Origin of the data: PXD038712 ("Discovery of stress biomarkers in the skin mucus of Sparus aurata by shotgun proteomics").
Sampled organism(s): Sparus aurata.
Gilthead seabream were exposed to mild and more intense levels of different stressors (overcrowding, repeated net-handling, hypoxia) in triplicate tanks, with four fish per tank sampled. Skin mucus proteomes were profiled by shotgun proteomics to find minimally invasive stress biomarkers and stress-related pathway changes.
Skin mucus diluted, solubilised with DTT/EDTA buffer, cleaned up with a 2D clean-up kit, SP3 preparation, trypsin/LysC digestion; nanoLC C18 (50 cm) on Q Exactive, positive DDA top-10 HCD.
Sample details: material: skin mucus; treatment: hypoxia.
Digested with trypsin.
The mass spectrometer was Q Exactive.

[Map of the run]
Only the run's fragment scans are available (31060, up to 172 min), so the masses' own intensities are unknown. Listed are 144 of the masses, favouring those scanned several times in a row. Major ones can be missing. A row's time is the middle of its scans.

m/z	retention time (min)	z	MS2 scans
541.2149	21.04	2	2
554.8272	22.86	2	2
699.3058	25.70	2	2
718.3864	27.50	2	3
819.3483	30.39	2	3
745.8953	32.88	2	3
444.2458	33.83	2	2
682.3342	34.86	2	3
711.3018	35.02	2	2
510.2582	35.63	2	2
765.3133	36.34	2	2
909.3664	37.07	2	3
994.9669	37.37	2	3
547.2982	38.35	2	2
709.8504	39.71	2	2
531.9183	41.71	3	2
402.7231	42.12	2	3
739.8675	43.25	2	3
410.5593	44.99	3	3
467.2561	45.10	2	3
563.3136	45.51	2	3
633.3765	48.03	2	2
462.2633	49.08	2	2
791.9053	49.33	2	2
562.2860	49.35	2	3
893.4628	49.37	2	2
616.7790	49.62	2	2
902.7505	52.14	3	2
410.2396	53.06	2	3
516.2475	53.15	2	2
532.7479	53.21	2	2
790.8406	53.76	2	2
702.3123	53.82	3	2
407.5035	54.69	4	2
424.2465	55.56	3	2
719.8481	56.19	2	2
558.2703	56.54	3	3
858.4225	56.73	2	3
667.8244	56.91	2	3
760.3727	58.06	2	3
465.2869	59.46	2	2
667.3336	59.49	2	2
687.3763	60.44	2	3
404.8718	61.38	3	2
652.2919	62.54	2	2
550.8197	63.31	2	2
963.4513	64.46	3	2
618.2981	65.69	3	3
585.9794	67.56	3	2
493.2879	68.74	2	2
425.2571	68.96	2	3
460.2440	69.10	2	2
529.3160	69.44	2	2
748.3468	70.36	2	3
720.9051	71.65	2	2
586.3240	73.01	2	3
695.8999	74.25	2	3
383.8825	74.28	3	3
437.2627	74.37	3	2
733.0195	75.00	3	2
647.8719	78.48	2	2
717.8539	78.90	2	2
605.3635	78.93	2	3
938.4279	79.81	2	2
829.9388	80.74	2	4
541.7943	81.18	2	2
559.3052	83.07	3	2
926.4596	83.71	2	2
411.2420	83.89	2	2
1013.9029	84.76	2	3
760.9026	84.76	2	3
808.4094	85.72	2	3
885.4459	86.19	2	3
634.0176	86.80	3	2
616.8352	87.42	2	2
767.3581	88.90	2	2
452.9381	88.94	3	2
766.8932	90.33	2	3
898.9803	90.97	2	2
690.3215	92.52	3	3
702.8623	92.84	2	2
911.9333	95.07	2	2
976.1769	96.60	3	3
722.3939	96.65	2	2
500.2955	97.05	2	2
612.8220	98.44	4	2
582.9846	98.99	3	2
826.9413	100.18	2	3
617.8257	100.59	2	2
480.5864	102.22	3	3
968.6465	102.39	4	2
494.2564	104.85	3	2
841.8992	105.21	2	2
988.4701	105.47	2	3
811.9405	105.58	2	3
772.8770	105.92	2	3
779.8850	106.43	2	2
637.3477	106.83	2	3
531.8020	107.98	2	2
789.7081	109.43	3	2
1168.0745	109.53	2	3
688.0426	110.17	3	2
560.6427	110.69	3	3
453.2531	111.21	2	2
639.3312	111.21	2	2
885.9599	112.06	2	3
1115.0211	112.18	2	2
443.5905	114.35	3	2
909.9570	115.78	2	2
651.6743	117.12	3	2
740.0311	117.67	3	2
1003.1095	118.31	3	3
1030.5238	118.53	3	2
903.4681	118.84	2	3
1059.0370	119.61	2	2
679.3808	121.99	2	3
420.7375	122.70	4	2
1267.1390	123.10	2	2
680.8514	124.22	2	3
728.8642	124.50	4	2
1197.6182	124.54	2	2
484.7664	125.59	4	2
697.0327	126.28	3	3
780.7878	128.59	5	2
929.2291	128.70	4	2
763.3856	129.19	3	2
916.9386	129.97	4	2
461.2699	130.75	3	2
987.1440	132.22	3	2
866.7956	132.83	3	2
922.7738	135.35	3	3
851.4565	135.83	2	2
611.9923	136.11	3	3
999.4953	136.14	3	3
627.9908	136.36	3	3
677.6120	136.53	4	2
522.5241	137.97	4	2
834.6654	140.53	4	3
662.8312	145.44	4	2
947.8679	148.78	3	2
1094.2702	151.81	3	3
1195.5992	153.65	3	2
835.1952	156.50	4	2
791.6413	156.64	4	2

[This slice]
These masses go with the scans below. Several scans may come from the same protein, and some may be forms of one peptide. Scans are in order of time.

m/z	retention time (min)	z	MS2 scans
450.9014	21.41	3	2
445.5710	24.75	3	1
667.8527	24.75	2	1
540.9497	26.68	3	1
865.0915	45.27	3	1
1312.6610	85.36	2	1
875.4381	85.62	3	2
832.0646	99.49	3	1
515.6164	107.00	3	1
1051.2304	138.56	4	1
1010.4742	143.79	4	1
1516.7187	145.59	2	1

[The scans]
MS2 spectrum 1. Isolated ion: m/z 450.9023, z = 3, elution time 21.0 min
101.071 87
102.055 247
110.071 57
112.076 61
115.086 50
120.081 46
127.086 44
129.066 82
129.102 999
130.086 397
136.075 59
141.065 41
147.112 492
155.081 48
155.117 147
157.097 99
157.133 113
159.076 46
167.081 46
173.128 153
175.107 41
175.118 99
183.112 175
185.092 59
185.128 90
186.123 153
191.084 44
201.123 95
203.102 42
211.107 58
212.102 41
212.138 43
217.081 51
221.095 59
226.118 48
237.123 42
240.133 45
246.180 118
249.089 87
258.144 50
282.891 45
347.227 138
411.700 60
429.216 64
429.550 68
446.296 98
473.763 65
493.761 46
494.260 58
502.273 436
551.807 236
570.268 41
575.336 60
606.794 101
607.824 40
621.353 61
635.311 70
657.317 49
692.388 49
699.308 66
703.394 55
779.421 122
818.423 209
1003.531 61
Peak labels:
y1: 147.112
y2: 246.180
y3: 347.227
y4: 446.296
y5: 575.336
y6: 703.394
y7: 818.423
y8²⁺: 473.763
y9: 1003.531
y9²⁺: 502.273
y10²⁺: 551.807
b2: 249.089
y1-H2O: 129.102
y1-NH3: 130.086
y9-NH3²⁺: 493.761
b2-CH4SO: 185.092
a2: 221.095
int(TVG-H2O): 240.133
int(TVG): 258.144
immonium Q: 101.071
immonium E: 102.055
Suggested sequence: M[+15.9949]TVGKDQEVTVK (0.99)
From: Filamin A (flna, A0A671TL89)

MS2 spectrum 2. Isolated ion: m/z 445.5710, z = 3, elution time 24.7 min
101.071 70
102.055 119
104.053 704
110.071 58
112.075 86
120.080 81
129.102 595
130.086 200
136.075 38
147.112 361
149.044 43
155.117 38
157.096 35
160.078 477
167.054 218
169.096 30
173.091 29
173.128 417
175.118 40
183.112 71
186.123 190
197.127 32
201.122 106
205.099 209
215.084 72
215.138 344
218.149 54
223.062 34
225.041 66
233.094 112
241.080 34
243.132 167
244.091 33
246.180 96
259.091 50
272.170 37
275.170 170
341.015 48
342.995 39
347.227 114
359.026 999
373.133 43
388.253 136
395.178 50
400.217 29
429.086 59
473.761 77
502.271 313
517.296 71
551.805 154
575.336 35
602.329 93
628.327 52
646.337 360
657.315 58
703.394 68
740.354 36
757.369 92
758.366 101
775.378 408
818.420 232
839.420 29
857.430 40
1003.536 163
Relative to scan 1, the neutral mass is about 15.99 Da lighter. Shared peaks include that scan's y3, y5, y6, y7, y8²⁺, y9, y9²⁺ and y10²⁺. Shifted by that mass: scan 1's b2 to 233.094.
Peak labels:
y1: 147.112
y2: 246.180
y3: 347.227
y5: 575.336
y6: 703.394
y7: 818.420
y8²⁺: 473.761
y9: 1003.536
y9²⁺: 502.271
y10²⁺: 551.805
y11²⁺: 602.329
b2: 233.094
y1-H2O: 129.102
y1-NH3: 130.086
y4-NH3²⁺: 215.138
b2-H2O: 215.084
a2: 205.099
int(DQE): 373.133
int(VGKD): 400.217
immonium Q: 101.071
immonium E: 102.055
immonium M: 104.053
Suggested sequence: MTVGKDQEVTVK (0.99)
From: Filamin A (flna, A0A671TL89)

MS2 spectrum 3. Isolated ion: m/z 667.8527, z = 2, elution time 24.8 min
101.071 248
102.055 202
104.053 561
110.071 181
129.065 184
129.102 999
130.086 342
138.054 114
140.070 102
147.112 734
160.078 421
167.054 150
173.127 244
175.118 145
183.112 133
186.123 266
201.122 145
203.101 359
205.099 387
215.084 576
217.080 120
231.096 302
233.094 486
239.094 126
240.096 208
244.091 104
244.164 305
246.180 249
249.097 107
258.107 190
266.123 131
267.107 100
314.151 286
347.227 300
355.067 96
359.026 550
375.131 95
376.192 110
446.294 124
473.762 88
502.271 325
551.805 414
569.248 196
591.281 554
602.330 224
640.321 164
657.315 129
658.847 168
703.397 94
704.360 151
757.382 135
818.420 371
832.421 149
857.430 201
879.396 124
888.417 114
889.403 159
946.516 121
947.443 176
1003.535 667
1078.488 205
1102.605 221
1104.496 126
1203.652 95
Same neutral mass as scan 2, in a different charge state and at about the same time. Recurring here: scan 2's y3, y6, y7, y8²⁺, y9, y9²⁺, y10²⁺ and y11²⁺.
Peak labels:
y1: 147.112
y2: 246.180
y3: 347.227
y4: 446.294
y6: 703.397
y7: 818.420
y8: 946.516
y8²⁺: 473.762
y9: 1003.535
y9²⁺: 502.271
y10: 1102.605
y10²⁺: 551.805
y11: 1203.652
y11²⁺: 602.330
b2: 233.094
b8: 889.403
y1-H2O: 129.102
y1-NH3: 130.086
b2-H2O: 215.084
b3-H2O: 314.151
a2: 205.099
prec-H2O²⁺: 658.847
int(TV-CO): 173.127
int(TV-H2O): 183.112
int(GK): 186.123
int(TV): 201.122
int(QE-H2O): 240.096
int(DQ): 244.091
int(QE): 258.107
immonium Q: 101.071
immonium E: 102.055
immonium M: 104.053
Suggested sequence: MTVGKDQEVTVK (0.99)
From: Filamin A (flna, A0A671TL89)

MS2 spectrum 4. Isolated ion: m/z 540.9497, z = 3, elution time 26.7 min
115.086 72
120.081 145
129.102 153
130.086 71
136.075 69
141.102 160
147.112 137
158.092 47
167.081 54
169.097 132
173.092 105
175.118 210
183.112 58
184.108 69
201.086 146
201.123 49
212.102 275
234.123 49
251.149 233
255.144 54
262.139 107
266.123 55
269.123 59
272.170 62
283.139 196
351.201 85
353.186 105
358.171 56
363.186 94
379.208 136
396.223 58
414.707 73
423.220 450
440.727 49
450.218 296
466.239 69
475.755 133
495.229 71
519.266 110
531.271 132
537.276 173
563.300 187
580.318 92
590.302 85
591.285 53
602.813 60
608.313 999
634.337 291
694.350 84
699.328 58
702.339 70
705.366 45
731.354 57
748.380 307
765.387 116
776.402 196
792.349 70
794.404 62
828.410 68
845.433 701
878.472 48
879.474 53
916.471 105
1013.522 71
Peak labels:
y1: 147.112
y2: 262.139
y3: 363.186
y4: 450.218
y5: 563.300
y6: 634.337
y7: 748.380
y8: 845.433
y8²⁺: 423.220
y9: 916.471
y10: 1013.522
b2: 251.149
b3: 379.208
b4: 466.239
b5: 537.276
b6: 608.313
b7: 705.366
b7²⁺: 353.186
b8: 776.402
y1-H2O: 129.102
y1-NH3: 130.086
y3-H2O²⁺: 173.092
y7-NH3: 731.354
y8-NH3: 828.410
y8-NH3²⁺: 414.707
b5-H2O: 519.266
b6-H2O: 590.302
b6-NH3: 591.285
a6: 580.318
int(AP-CO): 141.102
int(AP): 169.097
int(LS-H2O): 183.112
int(PN-CO): 184.108
int(LS): 201.123
int(PN): 212.102
int(HQ): 266.123
int(APN): 283.139
int(QSAA): 358.171
int(PNAL): 396.223
Suggested sequence: LHQSAAPAPNALSTDK (0.99)
From: Filamin A (flna, A0A671TL89)

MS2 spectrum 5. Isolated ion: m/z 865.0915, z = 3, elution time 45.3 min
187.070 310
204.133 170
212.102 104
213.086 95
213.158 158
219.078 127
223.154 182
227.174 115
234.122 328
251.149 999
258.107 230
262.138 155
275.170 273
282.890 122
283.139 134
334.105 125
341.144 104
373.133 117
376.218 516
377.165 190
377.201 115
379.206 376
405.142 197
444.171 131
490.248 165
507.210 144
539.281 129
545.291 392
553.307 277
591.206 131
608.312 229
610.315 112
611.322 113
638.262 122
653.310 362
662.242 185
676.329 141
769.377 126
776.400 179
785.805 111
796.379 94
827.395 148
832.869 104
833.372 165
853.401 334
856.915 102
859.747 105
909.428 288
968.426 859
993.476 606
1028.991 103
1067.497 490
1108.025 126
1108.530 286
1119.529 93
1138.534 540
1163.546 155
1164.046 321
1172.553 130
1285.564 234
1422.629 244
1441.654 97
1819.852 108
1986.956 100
Compared with scan 4, the neutral mass is about 972.43 Da heavier. Shared peaks include that scan's b2, b3, b6 and b8. Moved by the same mass, divided by the ion's charge: scan 4's y1 to 1119.529 (y10 here), y4 to 1422.629 (y13 here), y8²⁺ to 909.428 (y17²⁺ here).
Peak labels:
y3: 377.201
y5: 545.291
y6: 676.329
y10: 1119.529
y13: 1422.629
y17²⁺: 909.428
y19²⁺: 993.476
y20²⁺: 1028.991
y22²⁺: 1108.025
y24³⁺: 827.395
b2: 251.149
b3: 379.206
b6: 608.312
b8: 776.400
y23-NH3²⁺: 1163.546
a2: 223.154
int(APN): 283.139
y22²⁺ M+1: 1108.530
y23-NH3²⁺ M+1: 1164.046
Suggested sequence: LHQSAAPAPNALSTDKDAEMPATEK (0.90)
From: Filamin A (flna, A0A671TL89)
Likely interfering peptide: GEADAM[+15.9949]AVDGGEAYTAGK/2 at m/z 864.87, with b2 187.070, y2 204.133, b3 258.107, y3 275.170, b4 373.133, y4 376.218, b5 444.171, y5 539.281, b6 591.206, y6 610.315, b7 662.242, y8 796.379, y9 853.401, y10 968.426, y11 1067.497, y12 1138.534, y13 1285.564

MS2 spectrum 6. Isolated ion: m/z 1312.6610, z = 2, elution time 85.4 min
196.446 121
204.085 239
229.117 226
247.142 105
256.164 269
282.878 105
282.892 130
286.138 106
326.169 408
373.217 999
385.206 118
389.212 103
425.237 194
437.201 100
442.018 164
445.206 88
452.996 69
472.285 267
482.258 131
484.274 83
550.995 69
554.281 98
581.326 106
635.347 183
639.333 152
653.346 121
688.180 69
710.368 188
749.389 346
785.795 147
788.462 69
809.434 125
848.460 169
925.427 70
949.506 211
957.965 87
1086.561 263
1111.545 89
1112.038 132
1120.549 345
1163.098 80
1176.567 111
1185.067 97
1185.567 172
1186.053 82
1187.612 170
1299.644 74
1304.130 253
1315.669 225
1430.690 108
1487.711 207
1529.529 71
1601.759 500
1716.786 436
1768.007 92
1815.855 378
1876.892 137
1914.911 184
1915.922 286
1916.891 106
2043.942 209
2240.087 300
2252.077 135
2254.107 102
Peak labels:
y3: 373.217
y4: 472.285
y5: 635.347
y6: 749.389
y7: 848.460
y8: 949.506
y9: 1086.561
y10: 1187.612
y11: 1315.669
y12: 1430.690
y13: 1487.711
y14: 1601.759
y15: 1716.786
y16: 1815.855
y17: 1914.911
y17²⁺: 957.965
y20: 2240.087
y20²⁺: 1120.549
y21²⁺: 1185.067
b3: 256.164
b4: 385.206
b5: 482.258
b6: 581.326
b7: 710.368
b8: 809.434
b21: 2252.077
y20-H2O²⁺: 1111.545
y20-NH3²⁺: 1112.038
prec-NH3²⁺: 1304.130
int(VE): 229.117
int(VEP): 326.169
int(VVEP): 425.237
int(PVEVVD): 639.333
y21²⁺ M+1: 1185.567
y17 M+1: 1915.922
Suggested sequence: GVVEPVEVVDNGDQTHTVNYVPTR (0.90)
From: Filamin A (flna, A0A671TL89)

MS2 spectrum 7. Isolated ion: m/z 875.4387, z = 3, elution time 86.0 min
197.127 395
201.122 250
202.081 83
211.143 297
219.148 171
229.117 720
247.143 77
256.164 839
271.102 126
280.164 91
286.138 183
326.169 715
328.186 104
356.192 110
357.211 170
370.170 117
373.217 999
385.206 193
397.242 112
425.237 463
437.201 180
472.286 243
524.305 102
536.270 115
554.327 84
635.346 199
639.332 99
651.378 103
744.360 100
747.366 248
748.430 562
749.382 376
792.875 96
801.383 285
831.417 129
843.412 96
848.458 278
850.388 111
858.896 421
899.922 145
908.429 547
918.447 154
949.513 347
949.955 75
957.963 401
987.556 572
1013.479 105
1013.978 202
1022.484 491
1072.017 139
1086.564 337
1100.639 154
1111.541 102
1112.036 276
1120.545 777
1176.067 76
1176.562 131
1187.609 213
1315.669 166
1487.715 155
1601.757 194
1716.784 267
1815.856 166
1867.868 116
The same neutral mass as scan 6, in a different charge state. Shared peaks include that scan's y10, y11, y13, y14, y15, y16, y17²⁺ and y20²⁺.
Peak labels:
y3: 373.217
y4: 472.286
y5: 635.346
y7: 848.458
y8: 949.513
y9: 1086.564
y10: 1187.609
y11: 1315.669
y13: 1487.715
y13²⁺: 744.360
y14: 1601.757
y14²⁺: 801.383
y15: 1716.784
y15²⁺: 858.896
y16: 1815.856
y16²⁺: 908.429
y17²⁺: 957.963
y18²⁺: 1022.484
y19²⁺: 1072.017
y20²⁺: 1120.545
b3: 256.164
b4: 385.206
y3-NH3: 356.192
y14-NH3²⁺: 792.875
y15-NH3²⁺: 850.388
y16-NH3²⁺: 899.922
y18-H2O²⁺: 1013.479
y18-NH3²⁺: 1013.978
y20-H2O²⁺: 1111.541
y20-NH3²⁺: 1112.036
y21-H2O²⁺: 1176.067
y21-NH3²⁺: 1176.562
a4: 357.211
int(PV): 197.127
int(TV): 201.122
int(VE): 229.117
int(VEP): 326.169
int(VVE): 328.186
int(VVEP): 425.237
int(PVEVV): 524.305
int(PVEVVD): 639.332
Suggested sequence: GVVEPVEVVDNGDQTHTVNYVPTR (0.99)
From: Filamin A (flna, A0A671TL89)

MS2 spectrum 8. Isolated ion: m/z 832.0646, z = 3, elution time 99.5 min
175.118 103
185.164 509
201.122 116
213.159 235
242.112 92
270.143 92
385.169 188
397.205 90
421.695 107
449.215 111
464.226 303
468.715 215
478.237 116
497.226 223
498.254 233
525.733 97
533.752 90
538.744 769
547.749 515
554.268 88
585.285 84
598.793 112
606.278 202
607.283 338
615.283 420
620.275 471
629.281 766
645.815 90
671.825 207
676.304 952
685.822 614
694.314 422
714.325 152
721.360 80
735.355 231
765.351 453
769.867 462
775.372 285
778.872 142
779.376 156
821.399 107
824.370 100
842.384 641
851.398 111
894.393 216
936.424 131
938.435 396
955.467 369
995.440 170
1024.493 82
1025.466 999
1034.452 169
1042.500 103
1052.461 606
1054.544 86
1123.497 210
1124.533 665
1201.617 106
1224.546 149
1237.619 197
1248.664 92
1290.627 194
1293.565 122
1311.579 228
Peak labels:
y1: 175.118
y4: 464.226
y6: 676.304
y7: 775.372
y8: 938.435
y9: 1025.466
y10: 1124.533
y11: 1237.619
b7: 821.399
b8: 936.424
b8²⁺: 468.715
b9²⁺: 497.226
b10²⁺: 547.749
b11²⁺: 629.281
b12²⁺: 685.822
b13²⁺: 735.355
b14²⁺: 778.872
b10-H2O²⁺: 538.744
b11-H2O²⁺: 620.275
b14-H2O²⁺: 769.867
b15-H2O²⁺: 851.398
b20-NH3²⁺: 1123.497
int(LV-CO): 185.164
int(LV): 213.159
b14²⁺ M+1: 779.376
Suggested sequence: ANIRDNHDGTYLVSYVPDMTGR (0.99)
From: Filamin A (flna, A0A671TL89)

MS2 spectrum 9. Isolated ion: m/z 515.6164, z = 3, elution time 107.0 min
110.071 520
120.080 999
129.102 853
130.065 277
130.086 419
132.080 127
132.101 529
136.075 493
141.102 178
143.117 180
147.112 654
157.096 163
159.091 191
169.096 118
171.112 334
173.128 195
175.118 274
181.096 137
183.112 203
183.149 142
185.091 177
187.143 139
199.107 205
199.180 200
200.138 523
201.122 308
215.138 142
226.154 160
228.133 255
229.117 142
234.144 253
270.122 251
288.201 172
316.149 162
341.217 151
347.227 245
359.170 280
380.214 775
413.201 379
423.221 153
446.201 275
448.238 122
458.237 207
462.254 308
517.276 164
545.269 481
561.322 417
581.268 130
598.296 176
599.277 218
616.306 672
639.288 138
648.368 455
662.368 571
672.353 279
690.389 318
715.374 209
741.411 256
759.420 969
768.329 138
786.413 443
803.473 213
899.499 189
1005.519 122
Peak labels:
y1: 147.112
y2: 234.144
y3: 347.227
y4: 462.254
y5: 561.322
y6: 662.368
y7: 759.420
y7²⁺: 380.214
b2: 185.091
b4: 446.201
b5: 545.269
b6: 616.306
b7: 715.374
b8: 786.413
y1-H2O: 129.102
y1-NH3: 130.086
y7-H2O: 741.411
b6-H2O: 598.296
b6-NH3: 599.277
a2: 157.096
a5: 517.276
int(AP-CO): 141.102
int(VA-CO): 143.117
int(AP): 169.096
int(VA): 171.112
int(TV-CO): 173.128
int(PT-H2O): 181.096
int(TV-H2O): 183.112
int(PT): 199.107
int(TV): 201.122
int(DL): 229.117
int(TVD): 316.149
int(VAVA): 341.217
int(PFN): 359.170
int(PTVD): 413.201
int(PFNV): 458.237
immonium F: 120.080
Suggested sequence: SPFNVAVAPTVDLSK (0.99)
From: Filamin A (flna, A0A671TL89)

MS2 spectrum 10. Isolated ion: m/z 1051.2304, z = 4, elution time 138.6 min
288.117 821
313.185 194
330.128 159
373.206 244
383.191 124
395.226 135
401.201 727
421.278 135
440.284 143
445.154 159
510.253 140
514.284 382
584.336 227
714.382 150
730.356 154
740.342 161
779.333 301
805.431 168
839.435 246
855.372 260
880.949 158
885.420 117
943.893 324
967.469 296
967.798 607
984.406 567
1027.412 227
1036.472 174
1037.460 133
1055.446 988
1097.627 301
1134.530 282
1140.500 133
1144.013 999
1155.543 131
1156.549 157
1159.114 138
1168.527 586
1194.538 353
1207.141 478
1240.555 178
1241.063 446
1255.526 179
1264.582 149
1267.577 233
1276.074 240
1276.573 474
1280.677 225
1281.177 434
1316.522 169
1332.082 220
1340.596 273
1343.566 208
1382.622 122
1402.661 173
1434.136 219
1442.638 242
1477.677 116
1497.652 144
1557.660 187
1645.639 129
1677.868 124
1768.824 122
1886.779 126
Peak labels:
y4: 440.284
y6: 584.336
y9: 1036.472
y11: 1264.582
y16: 1768.824
y20²⁺: 1144.013
y21²⁺: 1194.538
y22²⁺: 1276.074
y23²⁺: 1340.596
b3: 288.117
b4: 401.201
b5: 514.284
b7: 730.356
y23-NH3²⁺: 1332.082
b4-H2O: 383.191
b12-H2O: 1155.543
a4: 373.206
b12-H2O M+1: 1156.549
y22²⁺ M+1: 1276.573
Suggested sequence: TDALITDLGDGTYSVEYTPYEEGPHNVEVC[+57.0215]YEGSPVPK (0.90)
From: Filamin A (flna, A0A671TL89)
Likely interfering peptide: LQAYLEEHEDDVDVDDVLAEDTEDFTK/3 at m/z 1051.80, with b3 313.185, y3 395.226, y4 510.253, y6 740.342, y7 855.372, y8 984.406, y9 1055.446, y10 1168.527, b11 1343.566, y12 1382.622, b12 1442.638, y13 1497.652, b13 1557.660, b16 1886.779

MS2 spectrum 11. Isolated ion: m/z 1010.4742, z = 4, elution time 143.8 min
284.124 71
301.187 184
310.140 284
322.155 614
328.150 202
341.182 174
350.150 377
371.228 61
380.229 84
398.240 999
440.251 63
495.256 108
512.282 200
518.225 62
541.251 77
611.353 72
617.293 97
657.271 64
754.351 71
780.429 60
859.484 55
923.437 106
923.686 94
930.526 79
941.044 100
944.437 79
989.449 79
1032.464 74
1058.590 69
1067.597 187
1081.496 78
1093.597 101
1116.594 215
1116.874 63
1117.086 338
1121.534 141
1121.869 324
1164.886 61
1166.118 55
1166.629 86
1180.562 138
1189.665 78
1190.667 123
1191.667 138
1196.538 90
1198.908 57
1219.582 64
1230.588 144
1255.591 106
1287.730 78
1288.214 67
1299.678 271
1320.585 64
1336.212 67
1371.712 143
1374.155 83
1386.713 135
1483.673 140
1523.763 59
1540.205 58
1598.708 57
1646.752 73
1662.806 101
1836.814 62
Peak labels:
y3: 301.187
y4: 398.240
y5: 512.282
y6: 611.353
y12: 1299.678
y13: 1386.713
y14: 1523.763
y22²⁺: 1255.591
y30³⁺: 1121.534
y33³⁺: 1230.588
b2: 350.150
y4-H2O: 380.229
y5-NH3: 495.256
b25-H2O²⁺: 1483.673
a2: 322.155
int(EPG): 284.124
int(PTE-H2O): 310.140
int(PTE): 328.150
int(PGEYA): 518.225
int(PGEYAV): 617.293
y30³⁺ M+1: 1121.869
Suggested sequence: YWPTEPGEYAVHVLC[+57.0215]NNEDIQHSPFMAEIVNPPGK (0.90)
From: Filamin A (flna, A0A671TL89)

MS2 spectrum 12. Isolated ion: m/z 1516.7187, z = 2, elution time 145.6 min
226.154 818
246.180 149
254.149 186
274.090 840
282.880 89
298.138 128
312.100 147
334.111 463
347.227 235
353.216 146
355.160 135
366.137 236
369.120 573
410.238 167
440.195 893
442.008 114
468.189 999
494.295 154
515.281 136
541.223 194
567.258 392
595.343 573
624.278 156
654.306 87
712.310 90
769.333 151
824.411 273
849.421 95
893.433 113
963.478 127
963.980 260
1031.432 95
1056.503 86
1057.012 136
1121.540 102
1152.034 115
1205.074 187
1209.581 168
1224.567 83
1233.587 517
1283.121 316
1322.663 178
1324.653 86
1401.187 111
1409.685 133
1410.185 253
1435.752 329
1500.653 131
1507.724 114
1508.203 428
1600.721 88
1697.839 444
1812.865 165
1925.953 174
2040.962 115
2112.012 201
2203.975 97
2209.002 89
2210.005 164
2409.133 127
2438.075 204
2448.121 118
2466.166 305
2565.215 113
Peak labels:
y2: 246.180
y3: 347.227
y4: 494.295
y5: 595.343
y7: 824.411
y10: 1209.581
y11: 1322.663
y12: 1435.752
y14: 1697.839
y14²⁺: 849.421
y15: 1812.865
y16: 1925.953
y16²⁺: 963.478
y17: 2040.962
y18: 2112.012
y18²⁺: 1056.503
y21: 2409.133
y21²⁺: 1205.074
y22: 2466.166
y22²⁺: 1233.587
y23: 2565.215
y23²⁺: 1283.121
y26²⁺: 1409.685
b3: 312.100
b4: 369.120
b5: 468.189
b6: 567.258
b7: 624.278
b21: 2209.002
b23: 2438.075
y26-NH3²⁺: 1401.187
a5: 440.195
prec-NH3²⁺: 1508.203
int(PGV): 254.149
int(PAE): 298.138
int(PGVV): 353.216
int(GPAE): 355.160
int(PGVVG): 410.238
y16²⁺ M+1: 963.980
y18²⁺ M+1: 1057.012
y26²⁺ M+1: 1410.185
b21 M+1: 2210.005
Suggested sequence: C[+39.9949]APGVVGPAEADIDFDIIRNDNDTFTVK (0.75); alternatively something else (0.25)
From: Filamin A (flna, A0A671TL89), if the peptide is right

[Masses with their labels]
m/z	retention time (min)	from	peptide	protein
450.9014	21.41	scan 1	M[+15.9949]TVGKDQEVTVK	flna
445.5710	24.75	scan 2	MTVGKDQEVTVK	flna
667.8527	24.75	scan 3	MTVGKDQEVTVK	flna
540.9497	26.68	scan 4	LHQSAAPAPNALSTDK	flna
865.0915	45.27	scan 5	LHQSAAPAPNALSTDKDAEMPATEK	flna
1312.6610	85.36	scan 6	GVVEPVEVVDNGDQTHTVNYVPTR	flna
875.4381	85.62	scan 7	GVVEPVEVVDNGDQTHTVNYVPTR	flna
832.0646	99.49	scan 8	ANIRDNHDGTYLVSYVPDMTGR	flna
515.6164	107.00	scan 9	SPFNVAVAPTVDLSK	flna
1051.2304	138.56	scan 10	TDALITDLGDGTYSVEYTPYEEGPHNVEVC[+57.0215]YEGSPVPK	flna
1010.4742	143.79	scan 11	YWPTEPGEYAVHVLC[+57.0215]NNEDIQHSPFMAEIVNPPGK	flna
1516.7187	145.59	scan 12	C[+39.9949]APGVVGPAEADIDFDIIRNDNDTFTVK (uncertain)	flna, if the peptide is right

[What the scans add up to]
- Scans 1, 2, 3, 4, 5, 6, 7, 8, 9, 10 and 11: 8 peptides of Filamin A (flna, A0A671TL89). These scans cover residues 8-32, 636-670, 961-975, 985-996, 1238-1275, 1424-1447 and 1526-1547 of its 2561 residues. Scan 12 may belong here too.